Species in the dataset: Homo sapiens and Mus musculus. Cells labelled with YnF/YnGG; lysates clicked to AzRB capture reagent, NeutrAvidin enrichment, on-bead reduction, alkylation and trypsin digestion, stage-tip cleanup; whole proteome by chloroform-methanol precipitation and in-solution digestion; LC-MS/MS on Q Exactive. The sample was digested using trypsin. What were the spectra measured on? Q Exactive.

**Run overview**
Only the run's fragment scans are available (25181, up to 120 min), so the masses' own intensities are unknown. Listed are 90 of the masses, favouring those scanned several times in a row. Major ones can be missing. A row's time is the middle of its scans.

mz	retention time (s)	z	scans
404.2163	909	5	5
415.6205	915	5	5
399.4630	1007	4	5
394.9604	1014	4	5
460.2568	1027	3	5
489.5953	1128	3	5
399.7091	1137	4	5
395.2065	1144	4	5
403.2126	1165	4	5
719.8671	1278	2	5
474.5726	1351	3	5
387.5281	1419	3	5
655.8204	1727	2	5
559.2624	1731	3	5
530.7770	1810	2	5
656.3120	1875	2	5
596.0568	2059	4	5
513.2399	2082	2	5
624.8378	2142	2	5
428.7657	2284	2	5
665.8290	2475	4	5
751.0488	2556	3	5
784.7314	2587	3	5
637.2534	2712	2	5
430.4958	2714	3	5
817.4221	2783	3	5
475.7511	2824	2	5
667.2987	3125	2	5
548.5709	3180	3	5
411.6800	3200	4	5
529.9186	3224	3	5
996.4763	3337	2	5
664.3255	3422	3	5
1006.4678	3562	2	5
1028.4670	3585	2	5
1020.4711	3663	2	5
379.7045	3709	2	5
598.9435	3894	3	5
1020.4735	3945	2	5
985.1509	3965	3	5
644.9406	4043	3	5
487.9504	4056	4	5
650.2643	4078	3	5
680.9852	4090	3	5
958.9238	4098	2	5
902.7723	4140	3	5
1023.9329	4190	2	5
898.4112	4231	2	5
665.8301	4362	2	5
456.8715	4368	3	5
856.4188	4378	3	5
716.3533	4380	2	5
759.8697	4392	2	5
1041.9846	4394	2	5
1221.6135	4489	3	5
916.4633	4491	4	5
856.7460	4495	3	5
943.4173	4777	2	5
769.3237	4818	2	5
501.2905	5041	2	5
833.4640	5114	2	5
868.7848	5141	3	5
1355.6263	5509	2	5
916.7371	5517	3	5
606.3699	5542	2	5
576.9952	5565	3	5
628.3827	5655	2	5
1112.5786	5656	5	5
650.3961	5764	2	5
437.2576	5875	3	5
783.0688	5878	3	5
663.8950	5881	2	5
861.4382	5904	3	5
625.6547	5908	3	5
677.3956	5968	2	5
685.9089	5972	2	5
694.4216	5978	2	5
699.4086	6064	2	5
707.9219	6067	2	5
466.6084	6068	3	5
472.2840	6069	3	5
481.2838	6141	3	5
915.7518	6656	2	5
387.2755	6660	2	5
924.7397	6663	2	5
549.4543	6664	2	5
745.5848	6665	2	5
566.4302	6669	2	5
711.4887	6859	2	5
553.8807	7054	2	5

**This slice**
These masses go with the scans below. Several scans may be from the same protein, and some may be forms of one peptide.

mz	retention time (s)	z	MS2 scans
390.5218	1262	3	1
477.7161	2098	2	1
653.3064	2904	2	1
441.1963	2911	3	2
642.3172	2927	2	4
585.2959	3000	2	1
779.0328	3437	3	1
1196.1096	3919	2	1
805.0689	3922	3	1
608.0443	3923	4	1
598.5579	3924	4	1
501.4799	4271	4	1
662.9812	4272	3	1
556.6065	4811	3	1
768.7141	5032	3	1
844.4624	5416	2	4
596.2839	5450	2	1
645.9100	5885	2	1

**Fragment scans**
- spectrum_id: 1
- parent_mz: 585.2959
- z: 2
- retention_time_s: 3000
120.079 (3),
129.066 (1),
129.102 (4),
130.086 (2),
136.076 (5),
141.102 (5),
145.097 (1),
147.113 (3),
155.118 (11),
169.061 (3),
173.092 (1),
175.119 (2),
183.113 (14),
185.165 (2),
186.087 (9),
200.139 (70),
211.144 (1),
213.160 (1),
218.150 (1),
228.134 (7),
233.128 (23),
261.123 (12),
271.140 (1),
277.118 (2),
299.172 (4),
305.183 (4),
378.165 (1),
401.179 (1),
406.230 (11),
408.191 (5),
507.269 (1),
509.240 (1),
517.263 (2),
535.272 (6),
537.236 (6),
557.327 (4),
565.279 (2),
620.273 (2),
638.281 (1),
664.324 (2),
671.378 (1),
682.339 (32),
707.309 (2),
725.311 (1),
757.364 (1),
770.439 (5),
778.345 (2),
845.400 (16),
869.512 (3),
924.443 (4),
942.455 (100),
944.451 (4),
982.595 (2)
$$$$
Top hit: NIPYFETSAK
Probability correct: 0.99
Next best: none found
Ion assignments:
mz,ion
120.079,imm. F
129.102,y1-H2O+
130.086,y1-NH3+
136.076,imm. Y
147.113,y1+
200.139,a2+
211.144,int IP
218.150,y2+
228.134,b2+
233.128,int PY-CO
261.123,int PY
277.118,int FE
305.183,y3+
378.165,int FET
406.230,y4+
408.191,int PYF
517.263,y5-H2O+
535.272,y5+
537.236,int PYFE
638.281,int PYFET
664.324,y6-H2O+
682.339,y6+
725.311,int PYFETS
845.400,y7+
924.443,y8-H2O+
942.455,y8+

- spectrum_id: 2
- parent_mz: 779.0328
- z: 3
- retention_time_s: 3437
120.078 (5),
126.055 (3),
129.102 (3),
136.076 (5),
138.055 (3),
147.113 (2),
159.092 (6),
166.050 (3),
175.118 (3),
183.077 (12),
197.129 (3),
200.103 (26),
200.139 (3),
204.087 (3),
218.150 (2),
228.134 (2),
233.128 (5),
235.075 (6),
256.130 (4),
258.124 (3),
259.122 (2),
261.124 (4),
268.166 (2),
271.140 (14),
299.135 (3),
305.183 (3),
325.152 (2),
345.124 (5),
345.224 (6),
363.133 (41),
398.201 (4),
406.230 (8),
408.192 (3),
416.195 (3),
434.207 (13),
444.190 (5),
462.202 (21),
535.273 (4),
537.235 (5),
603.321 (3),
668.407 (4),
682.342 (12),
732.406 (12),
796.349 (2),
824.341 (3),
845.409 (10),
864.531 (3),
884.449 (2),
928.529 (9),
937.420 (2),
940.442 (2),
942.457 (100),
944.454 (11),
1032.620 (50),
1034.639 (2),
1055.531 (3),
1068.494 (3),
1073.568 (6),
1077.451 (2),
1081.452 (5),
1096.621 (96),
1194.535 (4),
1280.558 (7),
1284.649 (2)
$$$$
Relative to scan 1, this peptide measures about 1165.50 Da heavier. Shared peaks include scan 1's y1+, y2+, y3+, y4+, y5+, y6+, y7+ and y8+.
Top hit: AQAWC(cam)YSK(cam)NNIPYFETSAK
Probability correct: 0.65
Next best: none found
Ion assignments:
mz,ion
129.102,y1-H2O+
136.076,imm. Y
147.113,y1+
159.092,imm. W
183.077,b2-NH3+
200.103,b2+
200.139,y2-H2O+
218.150,y2+
271.140,b3+
305.183,y3+
406.230,y4+
408.192,int PYF
535.273,y5+
537.235,int PYFE
682.342,y6+
845.409,y7+
942.457,y8+
1055.531,y9+
1068.494,y17++
1280.558,b10+

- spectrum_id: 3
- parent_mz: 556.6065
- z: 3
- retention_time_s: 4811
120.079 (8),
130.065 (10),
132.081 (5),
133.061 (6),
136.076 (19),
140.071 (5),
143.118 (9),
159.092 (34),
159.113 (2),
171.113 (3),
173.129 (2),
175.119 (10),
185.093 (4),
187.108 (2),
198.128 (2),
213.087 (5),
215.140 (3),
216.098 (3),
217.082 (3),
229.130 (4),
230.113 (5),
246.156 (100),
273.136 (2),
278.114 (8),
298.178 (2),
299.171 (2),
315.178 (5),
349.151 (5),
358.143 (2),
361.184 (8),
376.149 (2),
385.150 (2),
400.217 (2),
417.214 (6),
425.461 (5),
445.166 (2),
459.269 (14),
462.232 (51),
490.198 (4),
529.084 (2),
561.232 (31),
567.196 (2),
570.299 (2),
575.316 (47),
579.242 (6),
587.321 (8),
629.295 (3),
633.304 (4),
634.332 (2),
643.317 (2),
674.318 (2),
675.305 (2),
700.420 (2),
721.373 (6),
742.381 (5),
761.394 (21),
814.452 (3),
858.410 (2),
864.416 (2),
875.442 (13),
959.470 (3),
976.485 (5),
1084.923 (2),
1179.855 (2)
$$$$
Top hit: ETYNALTNWLTDAR
Probability correct: 0.99
Next best: none found
Ion assignments:
mz,ion
136.076,imm. Y
159.092,imm. W
175.119,y1+
213.087,b2-H2O+
215.140,int LT
216.098,int TN
217.082,int TD
229.130,y2-NH3+
246.156,y2+
278.114,int YN
299.171,int NAL
349.151,int YNA
361.184,y3+
376.149,b3-H2O+
400.217,int NALT
462.232,y4+
490.198,b4-H2O+
561.232,b5-H2O+
575.316,y5+
579.242,b5+
674.318,b6-H2O+
675.305,b6-NH3+
761.394,y6+
858.410,y7-NH3+
875.442,y7+
976.485,y8+

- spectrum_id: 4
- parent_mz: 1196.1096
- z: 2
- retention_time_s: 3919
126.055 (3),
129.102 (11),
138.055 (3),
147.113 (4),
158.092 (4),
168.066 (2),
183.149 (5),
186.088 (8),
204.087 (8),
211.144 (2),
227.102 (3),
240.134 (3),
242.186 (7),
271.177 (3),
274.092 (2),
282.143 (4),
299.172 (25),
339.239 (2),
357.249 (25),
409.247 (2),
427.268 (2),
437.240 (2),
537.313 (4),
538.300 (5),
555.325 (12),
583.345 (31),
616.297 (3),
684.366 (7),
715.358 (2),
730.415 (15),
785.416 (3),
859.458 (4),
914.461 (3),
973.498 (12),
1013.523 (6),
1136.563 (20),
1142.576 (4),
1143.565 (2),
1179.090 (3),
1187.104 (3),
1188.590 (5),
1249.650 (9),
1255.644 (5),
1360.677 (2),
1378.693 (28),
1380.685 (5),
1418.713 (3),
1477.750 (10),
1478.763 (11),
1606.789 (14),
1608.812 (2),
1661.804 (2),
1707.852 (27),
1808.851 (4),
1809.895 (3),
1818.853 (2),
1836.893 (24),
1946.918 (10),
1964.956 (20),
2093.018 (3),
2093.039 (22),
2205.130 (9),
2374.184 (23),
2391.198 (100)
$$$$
Top hit: NALKQETEVELYNEFPEPIK
Probability correct: 0.99
Next best: none found
Ion assignments:
mz,ion
129.102,y1-H2O+
147.113,y1+
158.092,a2+
183.149,int PI-CO
186.088,b2+
211.144,int PI
227.102,int PE
242.186,y2-H2O+
271.177,a3+
282.143,b3-NH3+
299.172,b3+
339.239,y3-H2O+
357.249,y3+
427.268,b4+
437.240,int PEPI
537.313,b5-H2O+
538.300,b5-NH3+
555.325,b5+
583.345,y5+
684.366,b6+
730.415,y6+
785.416,b7+
859.458,y7+
914.461,b8+
973.498,y8+
1013.523,b9+
1136.563,y9+
1142.576,b10+
1187.104,p-H2O++
1249.650,y10+
1255.644,b11+
1360.677,y11-H2O+
1378.693,y11+
1418.713,b12+
1477.750,y12+
1478.763,y12+ M+1
1606.789,y13+
1661.804,b14+
1707.852,y14+
1808.851,b15+
1836.893,y15+
1946.918,y16-H2O+
1964.956,y16+
2093.039,y17+
2391.198,p+

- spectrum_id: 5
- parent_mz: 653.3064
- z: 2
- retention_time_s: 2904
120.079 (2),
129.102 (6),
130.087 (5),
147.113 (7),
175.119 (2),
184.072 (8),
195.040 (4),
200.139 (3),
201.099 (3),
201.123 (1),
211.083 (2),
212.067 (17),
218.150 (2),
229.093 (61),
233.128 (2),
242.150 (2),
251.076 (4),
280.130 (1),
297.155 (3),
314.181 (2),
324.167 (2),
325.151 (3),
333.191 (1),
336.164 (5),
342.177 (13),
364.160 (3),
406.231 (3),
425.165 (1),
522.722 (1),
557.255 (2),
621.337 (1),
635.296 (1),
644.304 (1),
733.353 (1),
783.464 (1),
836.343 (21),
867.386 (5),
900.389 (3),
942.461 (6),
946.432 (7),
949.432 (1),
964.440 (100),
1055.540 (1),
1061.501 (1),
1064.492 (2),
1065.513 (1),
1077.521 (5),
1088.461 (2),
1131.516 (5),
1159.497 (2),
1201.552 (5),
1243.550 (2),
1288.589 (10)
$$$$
Relative to scan 1, the neutral mass is about 136.02 Da heavier. Recurring here: that scan's y1+, y2+ and y4+.
Top hit: NNIPYFETSAK with a sodium ion in place of a proton (+21.982 Da) (unlocalised)
Probability correct: 0.90
Next best: none found
Ion assignments:
mz,ion
120.079,imm. F
129.102,y1-H2O+
130.087,y1-NH3+
147.113,y1+
200.139,y2-H2O+
201.099,a2+
201.123,y2-NH3+
211.083,b2-H2O+
212.067,b2-NH3+
218.150,y2+
229.093,b2+
314.181,a3+
324.167,b3-H2O+
325.151,b3-NH3+
342.177,b3+
406.231,y4+
557.255,y5+
644.304,p-H2O++
867.386,y7+
900.389,b7+
946.432,y8-H2O+
964.440,y8+
1077.521,y9+
1088.461,b9+
1131.516,a10+
1159.497,b10+

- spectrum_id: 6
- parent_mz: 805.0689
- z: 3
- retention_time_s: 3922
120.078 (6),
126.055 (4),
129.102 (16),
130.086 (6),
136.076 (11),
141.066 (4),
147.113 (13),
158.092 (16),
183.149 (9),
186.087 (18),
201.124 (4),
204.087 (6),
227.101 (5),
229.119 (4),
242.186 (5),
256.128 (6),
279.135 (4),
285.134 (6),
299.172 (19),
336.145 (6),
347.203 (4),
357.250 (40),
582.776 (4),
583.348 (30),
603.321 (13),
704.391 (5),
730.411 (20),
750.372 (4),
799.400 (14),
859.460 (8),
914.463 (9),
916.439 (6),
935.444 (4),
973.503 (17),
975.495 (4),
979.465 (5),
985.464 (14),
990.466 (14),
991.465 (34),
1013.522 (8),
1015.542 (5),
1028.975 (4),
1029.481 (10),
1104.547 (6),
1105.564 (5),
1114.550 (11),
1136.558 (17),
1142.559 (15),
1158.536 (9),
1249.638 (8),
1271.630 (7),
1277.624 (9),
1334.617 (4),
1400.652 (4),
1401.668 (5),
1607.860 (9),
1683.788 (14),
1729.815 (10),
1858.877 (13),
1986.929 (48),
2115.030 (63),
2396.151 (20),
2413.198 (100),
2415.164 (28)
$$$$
Compared with scan 4, this peptide measures about 21.98 Da heavier. The peaks in common include scan 4's y1+, y3+, y5+, y6+, y7+, y8+, y9+ and y10+. Moved by the same mass: scan 4's b11+ to 1277.624, b14+ to 1683.788, y11+ to 1400.652, y14+ to 1729.815, y15+ to 1858.877.
Top hit: NALKQETEVELYNEFPEPIK with a sodium ion in place of a proton (+21.982 Da); the site is not settled
Probability correct: 0.90
Next best: none found
Ion assignments:
mz,ion
120.078,imm. F
129.102,y1-H2O+
130.086,y1-NH3+
136.076,imm. Y
147.113,y1+
158.092,a2+
186.087,b2+
201.124,int EV-CO
227.101,int PE
229.119,int EV
242.186,y2-H2O+
299.172,b3+
357.250,y3+
582.776,b10++
583.348,y5+
730.411,y6+
750.372,y12++
799.400,p-NH3+++
859.460,y7+
914.463,b8+
973.503,y8+
985.464,y16-NH3++
1013.522,b9+
1028.975,b17++
1105.564,y18-H2O++
1114.550,y18++
1136.558,y9+
1249.638,y10+
1277.624,b11+
1400.652,y11+
1683.788,b14+
1729.815,y14+
1858.877,y15+
1986.929,y16+
2115.030,y17+
2413.198,p+

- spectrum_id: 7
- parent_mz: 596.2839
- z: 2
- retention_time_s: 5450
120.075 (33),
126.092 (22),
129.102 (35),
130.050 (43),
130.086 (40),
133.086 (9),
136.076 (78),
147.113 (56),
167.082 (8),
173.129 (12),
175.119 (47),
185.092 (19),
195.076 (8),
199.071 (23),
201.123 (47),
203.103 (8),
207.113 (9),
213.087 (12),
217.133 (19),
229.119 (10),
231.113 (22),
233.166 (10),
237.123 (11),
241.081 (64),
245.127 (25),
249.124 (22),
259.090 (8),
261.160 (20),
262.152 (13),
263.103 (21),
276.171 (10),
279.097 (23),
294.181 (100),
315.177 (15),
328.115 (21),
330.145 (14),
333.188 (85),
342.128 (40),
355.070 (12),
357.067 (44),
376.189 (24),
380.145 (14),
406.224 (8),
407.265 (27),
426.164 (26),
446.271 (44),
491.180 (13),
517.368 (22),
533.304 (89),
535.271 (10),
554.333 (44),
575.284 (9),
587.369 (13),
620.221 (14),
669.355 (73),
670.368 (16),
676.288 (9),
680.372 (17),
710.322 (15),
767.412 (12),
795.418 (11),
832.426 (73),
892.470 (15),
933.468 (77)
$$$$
Top hit: (ac)-SETYDFLFK
Probability correct: 0.99
Next best: none found
Ion assignments:
mz,ion
129.102,y1-H2O+
130.050,b1+
130.086,y1-NH3+
136.076,imm. Y
147.113,y1+
233.166,int FL-CO
241.081,b2-H2O+
259.090,b2+
261.160,int FL
263.103,int DF
276.171,y2-H2O+
279.097,int YD
294.181,y2+
342.128,b3-H2O+
376.189,int DFL
380.145,int TYD
407.265,y3+
426.164,int YDF
554.333,y4+
620.221,b5-H2O+
669.355,y5+
832.426,y6+
933.468,y7+

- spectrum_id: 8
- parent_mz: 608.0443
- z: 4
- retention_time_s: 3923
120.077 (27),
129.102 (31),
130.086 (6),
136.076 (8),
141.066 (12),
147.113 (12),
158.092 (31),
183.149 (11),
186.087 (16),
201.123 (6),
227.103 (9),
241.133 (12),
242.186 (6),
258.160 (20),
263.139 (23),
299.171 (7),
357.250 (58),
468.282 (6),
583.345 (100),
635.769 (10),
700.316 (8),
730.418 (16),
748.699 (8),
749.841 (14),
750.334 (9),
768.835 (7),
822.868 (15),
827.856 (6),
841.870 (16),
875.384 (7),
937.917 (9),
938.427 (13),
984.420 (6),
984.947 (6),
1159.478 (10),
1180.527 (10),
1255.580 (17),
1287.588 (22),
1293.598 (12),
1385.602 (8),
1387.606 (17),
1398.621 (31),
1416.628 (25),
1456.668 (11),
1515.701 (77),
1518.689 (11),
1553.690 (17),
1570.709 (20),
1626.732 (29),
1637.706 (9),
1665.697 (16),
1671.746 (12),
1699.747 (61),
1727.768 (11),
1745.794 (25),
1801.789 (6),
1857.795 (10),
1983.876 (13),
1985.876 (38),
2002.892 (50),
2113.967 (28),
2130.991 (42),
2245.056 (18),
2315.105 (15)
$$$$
Against scan 4, the neutral mass is about 37.94 Da heavier. The peaks in common include that scan's b2+, b3+, y1+, y3+, y5+ and y6+. Moved by the same mass: scan 4's b11+ to 1293.598, b12+ to 1456.668, b14+ to 1699.747, y11+ to 1416.628, y12+ to 1515.701.
Top hit: NALKQETEVELYNEFPEPIK with a calcium ion in place of two protons (+37.947 Da) (unlocalised)
Probability correct: 0.90
Next best: none found
Ion assignments:
mz,ion
129.102,y1-H2O+
130.086,y1-NH3+
136.076,imm. Y
147.113,y1+
158.092,a2+
186.087,b2+
227.103,int PE
242.186,y2-H2O+
299.171,b3+
357.250,y3+
468.282,y4-H2O+
583.345,y5+
730.418,y6+
748.699,y18+++
749.841,y12-NH3++
841.870,b14-NH3++
937.917,y15++
938.427,y15++ M+1
1293.598,b11+
1398.621,y11-H2O+
1416.628,y11+
1456.668,b12+
1515.701,y12+
1553.690,b13-NH3+
1570.709,b13+
1626.732,y13-H2O+
1671.746,a14+
1699.747,b14+
1727.768,y14-H2O+
1745.794,y14+
1857.795,y15-NH3+
1985.876,y16-NH3+
2002.892,y16+
2113.967,y17-NH3+
2130.991,y17+
2315.105,y19+

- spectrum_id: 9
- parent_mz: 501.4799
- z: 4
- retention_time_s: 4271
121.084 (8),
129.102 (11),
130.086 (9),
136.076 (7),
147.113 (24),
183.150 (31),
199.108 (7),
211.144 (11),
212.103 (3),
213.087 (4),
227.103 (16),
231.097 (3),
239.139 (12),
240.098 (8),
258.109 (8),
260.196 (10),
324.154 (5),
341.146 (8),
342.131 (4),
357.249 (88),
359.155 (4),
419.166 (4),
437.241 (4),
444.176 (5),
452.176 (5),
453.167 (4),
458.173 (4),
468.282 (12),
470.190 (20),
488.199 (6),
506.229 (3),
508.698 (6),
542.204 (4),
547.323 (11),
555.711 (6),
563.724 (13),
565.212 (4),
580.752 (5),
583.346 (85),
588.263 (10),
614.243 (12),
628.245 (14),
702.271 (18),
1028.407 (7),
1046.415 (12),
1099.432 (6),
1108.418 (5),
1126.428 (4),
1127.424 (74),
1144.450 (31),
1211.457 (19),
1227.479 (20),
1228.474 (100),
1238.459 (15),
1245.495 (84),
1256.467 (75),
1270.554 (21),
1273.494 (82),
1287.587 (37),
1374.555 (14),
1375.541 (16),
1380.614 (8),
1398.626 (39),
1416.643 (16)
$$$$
Compared with scan 8, this peptide measures about 426.26 Da lighter. Recurring here: that scan's y1+, y3+, y5+ and y11+. Moved by the same mass: that scan's b14+ to 1273.494 (b10+ here).
Top hit: QETEVELYNEFPEPIK with a calcium ion in place of two protons (+37.947 Da); the site is not settled
Probability correct: 0.90
Next best: none found
Ion assignments:
mz,ion
129.102,y1-H2O+
130.086,y1-NH3+
136.076,imm. Y
147.113,y1+
183.150,int PI-CO
199.108,int PE-CO
211.144,int PI
213.087,int ET-H2O
227.103,int PE
231.097,int ET
240.098,b2-H2O+
258.109,b2+
260.196,y2+
324.154,int PEP
341.146,b3-H2O+
342.131,b3-NH3+
357.249,y3+
359.155,b3+
437.241,int PEPI
468.282,y4-H2O+
470.190,b4-H2O+
488.199,b4+
506.229,y8++
583.346,y5+
1245.495,a10+
1256.467,b10-NH3+
1270.554,y10-NH3+
1273.494,b10+
1287.587,y10+
1398.626,y11-H2O+
1416.643,y11+

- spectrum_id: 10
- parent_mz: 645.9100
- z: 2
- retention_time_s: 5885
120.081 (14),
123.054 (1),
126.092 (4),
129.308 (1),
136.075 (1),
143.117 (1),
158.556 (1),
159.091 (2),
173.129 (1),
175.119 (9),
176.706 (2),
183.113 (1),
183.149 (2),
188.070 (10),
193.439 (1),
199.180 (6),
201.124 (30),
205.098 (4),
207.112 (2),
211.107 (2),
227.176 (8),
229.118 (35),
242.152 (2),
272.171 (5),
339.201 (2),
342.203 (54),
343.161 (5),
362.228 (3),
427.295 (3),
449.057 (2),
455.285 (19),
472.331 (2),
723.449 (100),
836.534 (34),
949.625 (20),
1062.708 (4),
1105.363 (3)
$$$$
Top hit: DILLLPLQLPR
Probability correct: 0.99
Next best: none found
Ion assignments:
mz,ion
175.119,y1+
199.180,int IL-CO
201.124,a2+
211.107,b2-H2O+
227.176,int IL
229.118,b2+
272.171,y2+
339.201,int PLQ
342.203,b3+
362.228,y6++
455.285,b4+
723.449,y6+
836.534,y7+
949.625,y8+
1062.708,y9+

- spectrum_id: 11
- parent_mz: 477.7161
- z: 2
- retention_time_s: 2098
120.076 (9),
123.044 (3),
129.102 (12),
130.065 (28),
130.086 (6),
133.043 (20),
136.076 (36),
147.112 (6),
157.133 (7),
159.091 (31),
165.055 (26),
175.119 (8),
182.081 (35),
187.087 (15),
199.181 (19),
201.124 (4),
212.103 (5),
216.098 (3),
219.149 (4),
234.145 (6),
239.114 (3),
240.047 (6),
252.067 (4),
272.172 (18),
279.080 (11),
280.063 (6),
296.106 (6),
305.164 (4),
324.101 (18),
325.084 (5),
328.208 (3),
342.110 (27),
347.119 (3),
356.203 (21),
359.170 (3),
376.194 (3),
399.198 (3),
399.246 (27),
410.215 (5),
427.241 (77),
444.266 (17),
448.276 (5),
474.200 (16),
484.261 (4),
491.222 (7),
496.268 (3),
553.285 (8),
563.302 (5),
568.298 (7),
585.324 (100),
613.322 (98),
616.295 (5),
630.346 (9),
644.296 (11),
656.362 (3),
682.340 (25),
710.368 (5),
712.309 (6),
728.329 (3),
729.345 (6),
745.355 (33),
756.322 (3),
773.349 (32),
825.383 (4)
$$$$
Top hit: RAQAWC(cam)Y
Probability correct: 0.90
Next best: none found
Ion assignments:
mz,ion
133.043,imm. C(cam)
136.076,imm. Y
159.091,imm. W
182.081,y1+
324.101,y2-H2O+
328.208,a3+
342.110,y2+
356.203,b3+
399.246,a4+
410.215,b4-NH3+
427.241,b4+
585.324,a5+
613.322,b5+
745.355,a6+
756.322,b6-NH3+
773.349,b6+

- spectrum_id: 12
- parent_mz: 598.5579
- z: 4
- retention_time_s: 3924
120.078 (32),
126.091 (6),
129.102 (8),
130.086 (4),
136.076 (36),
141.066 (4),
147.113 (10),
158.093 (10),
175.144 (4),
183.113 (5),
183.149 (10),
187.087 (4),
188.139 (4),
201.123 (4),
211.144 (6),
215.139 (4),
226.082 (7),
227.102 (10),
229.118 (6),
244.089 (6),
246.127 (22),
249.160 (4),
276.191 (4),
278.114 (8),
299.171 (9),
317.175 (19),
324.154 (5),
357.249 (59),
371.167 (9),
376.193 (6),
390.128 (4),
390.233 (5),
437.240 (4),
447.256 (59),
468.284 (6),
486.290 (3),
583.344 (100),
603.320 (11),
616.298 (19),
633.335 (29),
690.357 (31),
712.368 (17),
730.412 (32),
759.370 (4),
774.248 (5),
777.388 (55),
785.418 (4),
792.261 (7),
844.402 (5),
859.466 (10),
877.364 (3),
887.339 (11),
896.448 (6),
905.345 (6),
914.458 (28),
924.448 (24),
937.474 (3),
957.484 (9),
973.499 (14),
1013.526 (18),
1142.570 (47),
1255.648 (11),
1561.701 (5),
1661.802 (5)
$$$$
The same neutral mass as scan 4, at another charge and at about the same time. Recurring here: that scan's b10+, b11+, b14+, y1+, y3+, y5+, y6+ and y8+.
Top hit: NALKQETEVELYNEFPEPIK
Probability correct: 0.99
Next best: none found
Ion assignments:
mz,ion
129.102,y1-H2O+
130.086,y1-NH3+
136.076,imm. Y
147.113,y1+
158.093,a2+
183.149,int PI-CO
201.123,int EV-CO
211.144,int PI
227.102,int PE
229.118,int EV
278.114,int YN
299.171,b3+
324.154,int PEP
357.249,y3+
437.240,int PEPI
468.284,y4-H2O+
486.290,y4+
583.344,y5+
730.412,y6+
785.418,b7+
896.448,b8-H2O+
914.458,b8+
973.499,y8+
1013.526,b9+
1142.570,b10+
1255.648,b11+
1661.802,b14+

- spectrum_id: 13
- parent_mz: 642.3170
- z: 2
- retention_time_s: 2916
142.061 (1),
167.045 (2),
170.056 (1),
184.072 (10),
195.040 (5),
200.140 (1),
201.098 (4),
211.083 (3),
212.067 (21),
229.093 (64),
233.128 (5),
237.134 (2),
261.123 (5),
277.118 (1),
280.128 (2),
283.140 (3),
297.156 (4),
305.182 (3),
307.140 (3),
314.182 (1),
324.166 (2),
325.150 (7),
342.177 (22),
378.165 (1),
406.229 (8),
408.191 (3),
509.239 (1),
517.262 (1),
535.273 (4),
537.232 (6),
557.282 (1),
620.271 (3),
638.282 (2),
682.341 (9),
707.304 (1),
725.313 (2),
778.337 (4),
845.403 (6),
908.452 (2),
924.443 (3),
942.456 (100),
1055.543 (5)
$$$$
Relative to scan 5, the neutral mass is about 21.98 Da lighter. The peaks in common include that scan's b2+, b3+ and y4+. Moved by the same mass: scan 5's y5+ to 535.273, y7+ to 845.403, y8+ to 942.456, y9+ to 1055.543.
Top hit: NNIPYFETSAK
Probability correct: 0.99
Next best: none found
Ion assignments:
mz,ion
200.140,y2-H2O+
201.098,a2+
211.083,b2-H2O+
212.067,b2-NH3+
229.093,b2+
233.128,int PY-CO
261.123,int PY
277.118,int FE
305.182,y3+
314.182,a3+
324.166,b3-H2O+
325.150,b3-NH3+
342.177,b3+
378.165,int FET
406.229,y4+
408.191,int PYF
517.262,y5-H2O+
535.273,y5+
537.232,int PYFE
638.282,int PYFET
682.341,y6+
725.313,int PYFETS
845.403,y7+
924.443,y8-H2O+
942.456,y8+
1055.543,y9+

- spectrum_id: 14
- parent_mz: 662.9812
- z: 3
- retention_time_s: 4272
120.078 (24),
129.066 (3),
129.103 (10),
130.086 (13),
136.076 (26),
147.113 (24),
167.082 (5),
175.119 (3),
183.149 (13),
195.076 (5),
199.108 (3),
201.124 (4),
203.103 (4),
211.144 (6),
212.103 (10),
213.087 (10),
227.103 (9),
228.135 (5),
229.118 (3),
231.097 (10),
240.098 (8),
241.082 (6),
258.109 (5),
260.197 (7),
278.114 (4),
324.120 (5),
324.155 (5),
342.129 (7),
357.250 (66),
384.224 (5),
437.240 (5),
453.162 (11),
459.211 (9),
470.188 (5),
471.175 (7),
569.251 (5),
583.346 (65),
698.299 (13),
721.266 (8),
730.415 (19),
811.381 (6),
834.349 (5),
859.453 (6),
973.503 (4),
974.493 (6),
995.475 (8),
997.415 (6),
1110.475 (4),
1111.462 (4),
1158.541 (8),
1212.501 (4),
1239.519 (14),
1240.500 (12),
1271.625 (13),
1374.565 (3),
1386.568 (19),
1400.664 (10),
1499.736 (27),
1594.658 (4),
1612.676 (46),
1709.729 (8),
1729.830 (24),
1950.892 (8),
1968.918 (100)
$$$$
Against scan 6, this peptide measures about 426.26 Da lighter. Shared peaks include scan 6's y1+, y3+, y5+, y6+, y11+ and y14+.
Top hit: QETEVELYNEFPEPIK + a sodium ion in place of a proton (+21.982 Da) (site open)
Probability correct: 0.90
Next best: none found
Ion assignments:
mz,ion
129.103,y1-H2O+
130.086,y1-NH3+
136.076,imm. Y
147.113,y1+
183.149,int PI-CO
199.108,int PE-CO
201.124,int EV-CO
203.103,int ET-CO
211.144,int PI
213.087,int ET-H2O
227.103,int PE
229.118,int EV
231.097,int ET
240.098,b2-H2O+
241.082,b2-NH3+
258.109,b2+
260.197,y2+
278.114,int YN
324.155,int PEP
342.129,b3-NH3+
357.250,y3+
437.240,int PEPI
459.211,int ETEV
470.188,b4-H2O+
471.175,b4-NH3+
569.251,b5-H2O+
583.346,y5+
698.299,b6-H2O+
730.415,y6+
811.381,b7-H2O+
995.475,y8+
1158.541,y9+
1239.519,b10-H2O+
1240.500,b10-NH3+
1271.625,y10+
1386.568,b11-H2O+
1400.664,y11+
1499.736,y12+
1612.676,b13-H2O+
1709.729,b14-H2O+
1729.830,y14+

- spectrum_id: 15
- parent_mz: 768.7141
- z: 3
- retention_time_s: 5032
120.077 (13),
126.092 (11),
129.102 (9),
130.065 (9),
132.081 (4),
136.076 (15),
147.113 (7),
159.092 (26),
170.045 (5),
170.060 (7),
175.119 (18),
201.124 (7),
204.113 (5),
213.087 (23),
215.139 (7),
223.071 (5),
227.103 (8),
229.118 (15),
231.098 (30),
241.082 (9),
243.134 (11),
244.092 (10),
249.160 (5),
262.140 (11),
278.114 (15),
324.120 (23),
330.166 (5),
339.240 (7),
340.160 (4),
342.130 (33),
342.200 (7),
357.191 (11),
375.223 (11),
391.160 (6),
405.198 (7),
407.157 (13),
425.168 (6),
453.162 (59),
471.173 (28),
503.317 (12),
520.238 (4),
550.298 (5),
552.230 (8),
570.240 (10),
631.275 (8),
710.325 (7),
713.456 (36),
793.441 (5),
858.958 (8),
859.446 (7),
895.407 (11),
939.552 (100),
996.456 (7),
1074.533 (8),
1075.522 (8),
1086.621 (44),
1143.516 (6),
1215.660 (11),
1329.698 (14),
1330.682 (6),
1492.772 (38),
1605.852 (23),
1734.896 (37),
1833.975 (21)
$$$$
Top hit: (pyro)-QETEVELYNEFPEPIKLDK
Probability correct: 0.99
Next best: none found
Ion assignments:
mz,ion
129.102,y1-H2O+
136.076,imm. Y
147.113,y1+
201.124,int EV-CO
213.087,a2+
215.139,int EL-CO
223.071,b2-H2O+
227.103,int PE
229.118,int EV
231.098,int ET
241.082,b2+
243.134,int EL
244.092,int NE
262.140,y2+
278.114,int YN
324.120,b3-H2O+
330.166,int TEV
339.240,int PIK
342.130,b3+
342.200,int VEL
375.223,y3+
391.160,int NEF
407.157,int YNE
453.162,b4-H2O+
471.173,b4+
503.317,y4+
520.238,int ELYN
552.230,b5-H2O+
570.240,b5+
713.456,y6+
859.446,y14-NH3++
939.552,y8+
1086.621,y9+
1215.660,y10+
1329.698,y11+
1492.772,y12+
1605.852,y13+
1734.896,y14+
1833.975,y15+

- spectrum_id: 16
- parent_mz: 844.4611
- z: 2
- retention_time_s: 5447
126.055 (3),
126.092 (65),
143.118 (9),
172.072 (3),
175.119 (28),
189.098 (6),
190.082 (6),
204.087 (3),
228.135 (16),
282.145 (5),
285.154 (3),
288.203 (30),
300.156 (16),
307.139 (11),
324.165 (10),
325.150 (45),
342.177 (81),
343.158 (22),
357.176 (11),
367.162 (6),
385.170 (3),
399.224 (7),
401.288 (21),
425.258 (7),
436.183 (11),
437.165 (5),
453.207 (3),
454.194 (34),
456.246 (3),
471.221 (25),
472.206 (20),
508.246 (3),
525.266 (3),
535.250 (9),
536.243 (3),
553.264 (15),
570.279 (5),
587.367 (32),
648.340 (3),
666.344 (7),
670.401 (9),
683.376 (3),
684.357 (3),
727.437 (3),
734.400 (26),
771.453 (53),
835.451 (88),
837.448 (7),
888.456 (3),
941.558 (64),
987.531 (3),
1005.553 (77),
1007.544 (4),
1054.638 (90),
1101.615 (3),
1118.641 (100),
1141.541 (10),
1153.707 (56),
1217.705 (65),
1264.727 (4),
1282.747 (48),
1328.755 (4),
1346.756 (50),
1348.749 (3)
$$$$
Top hit: no confident match

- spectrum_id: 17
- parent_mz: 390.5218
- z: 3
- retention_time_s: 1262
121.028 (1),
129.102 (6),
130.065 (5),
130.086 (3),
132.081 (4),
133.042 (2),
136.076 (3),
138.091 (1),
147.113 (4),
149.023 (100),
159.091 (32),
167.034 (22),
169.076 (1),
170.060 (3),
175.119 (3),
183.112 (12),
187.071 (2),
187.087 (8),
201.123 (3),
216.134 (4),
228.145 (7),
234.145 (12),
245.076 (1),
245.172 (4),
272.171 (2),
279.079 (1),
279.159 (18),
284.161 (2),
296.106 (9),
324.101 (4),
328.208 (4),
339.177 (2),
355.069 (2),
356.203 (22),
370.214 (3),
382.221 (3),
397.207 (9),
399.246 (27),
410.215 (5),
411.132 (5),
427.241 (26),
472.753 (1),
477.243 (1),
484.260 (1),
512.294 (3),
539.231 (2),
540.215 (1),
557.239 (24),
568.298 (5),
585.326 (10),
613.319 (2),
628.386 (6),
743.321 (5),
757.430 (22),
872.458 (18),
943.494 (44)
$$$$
Against scan 11, the neutral mass is about 215.13 Da heavier. Shared peaks include that scan's b3+, b4+ and b5+. Shifted by that mass: that scan's y1+ to 397.207 (y3+ here), y2+ to 557.239 (y4+ here).
Top hit: RAQAWC(cam)YSK
Probability correct: 0.99
Next best: none found
Ion assignments:
mz,ion
129.102,y1-H2O+
130.086,y1-NH3+
133.042,imm. C(cam)
136.076,imm. Y
147.113,y1+
159.091,imm. W
216.134,y2-H2O+
228.145,b2+
234.145,y2+
328.208,a3+
339.177,b3-NH3+
356.203,b3+
397.207,y3+
399.246,a4+
410.215,b4-NH3+
411.132,int C(cam)YS
427.241,b4+
539.231,y4-H2O+
540.215,y4-NH3+
557.239,y4+
585.326,a5+
613.319,b5+
743.321,y5+

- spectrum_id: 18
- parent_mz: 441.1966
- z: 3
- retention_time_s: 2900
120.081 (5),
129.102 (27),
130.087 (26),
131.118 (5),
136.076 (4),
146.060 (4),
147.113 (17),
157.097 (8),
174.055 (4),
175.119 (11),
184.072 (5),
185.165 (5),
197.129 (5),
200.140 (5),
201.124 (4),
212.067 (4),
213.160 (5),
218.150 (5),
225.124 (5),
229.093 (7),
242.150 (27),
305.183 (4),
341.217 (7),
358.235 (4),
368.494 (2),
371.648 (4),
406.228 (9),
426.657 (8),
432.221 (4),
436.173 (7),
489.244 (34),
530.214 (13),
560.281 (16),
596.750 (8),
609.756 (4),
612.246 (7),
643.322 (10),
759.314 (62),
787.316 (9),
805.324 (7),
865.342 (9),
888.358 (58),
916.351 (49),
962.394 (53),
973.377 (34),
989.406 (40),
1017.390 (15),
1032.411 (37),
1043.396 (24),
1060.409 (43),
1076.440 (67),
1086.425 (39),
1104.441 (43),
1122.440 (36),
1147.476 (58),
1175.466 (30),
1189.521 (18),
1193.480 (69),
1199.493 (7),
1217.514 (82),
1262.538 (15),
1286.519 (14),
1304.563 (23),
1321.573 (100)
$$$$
Compared with scan 13, this peptide measures about 37.95 Da heavier. Recurring here: scan 13's b2+, y3+ and y4+.
Top hit: NNIPYFETSAK plus a calcium ion in place of two protons (+37.947 Da), site not determined
Probability correct: 0.90
Next best: none found
Ion assignments:
mz,ion
120.081,imm. F
129.102,y1-H2O+
130.087,y1-NH3+
136.076,imm. Y
147.113,y1+
200.140,y2-H2O+
201.124,y2-NH3+
212.067,b2-NH3+
218.150,y2+
229.093,b2+
305.183,y3+
406.228,y4+
865.342,y7-H2O+
888.358,a7+
916.351,b7+
962.394,y8-H2O+
989.406,a8+
1017.390,b8+
1076.440,a9+
1086.425,b9-H2O+
1104.441,b9+
1147.476,a10+
1175.466,b10+
1189.521,y10-H2O+
1321.573,p+

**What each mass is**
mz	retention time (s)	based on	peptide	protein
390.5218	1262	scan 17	RAQAWC(cam)YSK	RAB7A
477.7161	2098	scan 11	RAQAWC(cam)Y	RAB7A
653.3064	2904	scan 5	NNIPYFETSAK with a sodium ion in place of a proton (+21.982 Da); the site is not settled	RAB7A
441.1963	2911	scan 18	NNIPYFETSAK + a calcium ion in place of two protons (+37.947 Da) (site open)	RAB7A
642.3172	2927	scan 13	NNIPYFETSAK	RAB7A
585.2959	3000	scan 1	NIPYFETSAK	RAB7A
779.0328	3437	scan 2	AQAWC(cam)YSK(cam)NNIPYFETSAK (uncertain)	RAB7A, if the peptide is right
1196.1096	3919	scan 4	NALKQETEVELYNEFPEPIK	RAB7A
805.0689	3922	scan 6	NALKQETEVELYNEFPEPIK + a sodium ion in place of a proton (+21.982 Da) (site open)	RAB7A
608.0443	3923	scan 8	NALKQETEVELYNEFPEPIK and a calcium ion in place of two protons (+37.947 Da), position not fixed by the fragments	RAB7A
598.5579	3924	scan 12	NALKQETEVELYNEFPEPIK	RAB7A
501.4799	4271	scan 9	QETEVELYNEFPEPIK + a calcium ion in place of two protons (+37.947 Da) (site open)	RAB7A
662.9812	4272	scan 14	QETEVELYNEFPEPIK plus a sodium ion in place of a proton (+21.982 Da), site not determined	RAB7A
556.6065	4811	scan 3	ETYNALTNWLTDAR	RAB4A
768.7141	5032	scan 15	(pyro)-QETEVELYNEFPEPIKLDK	RAB7A
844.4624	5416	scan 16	unlabelled	-
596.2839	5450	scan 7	(ac)-SETYDFLFK	RAB4A
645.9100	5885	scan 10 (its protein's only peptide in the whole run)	DILLLPLQLPR	RIN1 (rests on one peptide)

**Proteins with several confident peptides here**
- Scans 1, 4, 5, 6, 8, 9, 11, 12, 13, 14, 15, 17 and 18: 7 peptides of Ras-related protein Rab-7a (RAB7A, P51149). These scans cover residues 138-157 and 172-194 of its 207 residues. Scan 2 may belong here too.
- Scans 3 and 7: 2 peptides of Ras-related protein Rab-4A (RAB4A, P20338). These scans cover residues 7-15 and 99-112 of its 218 residues.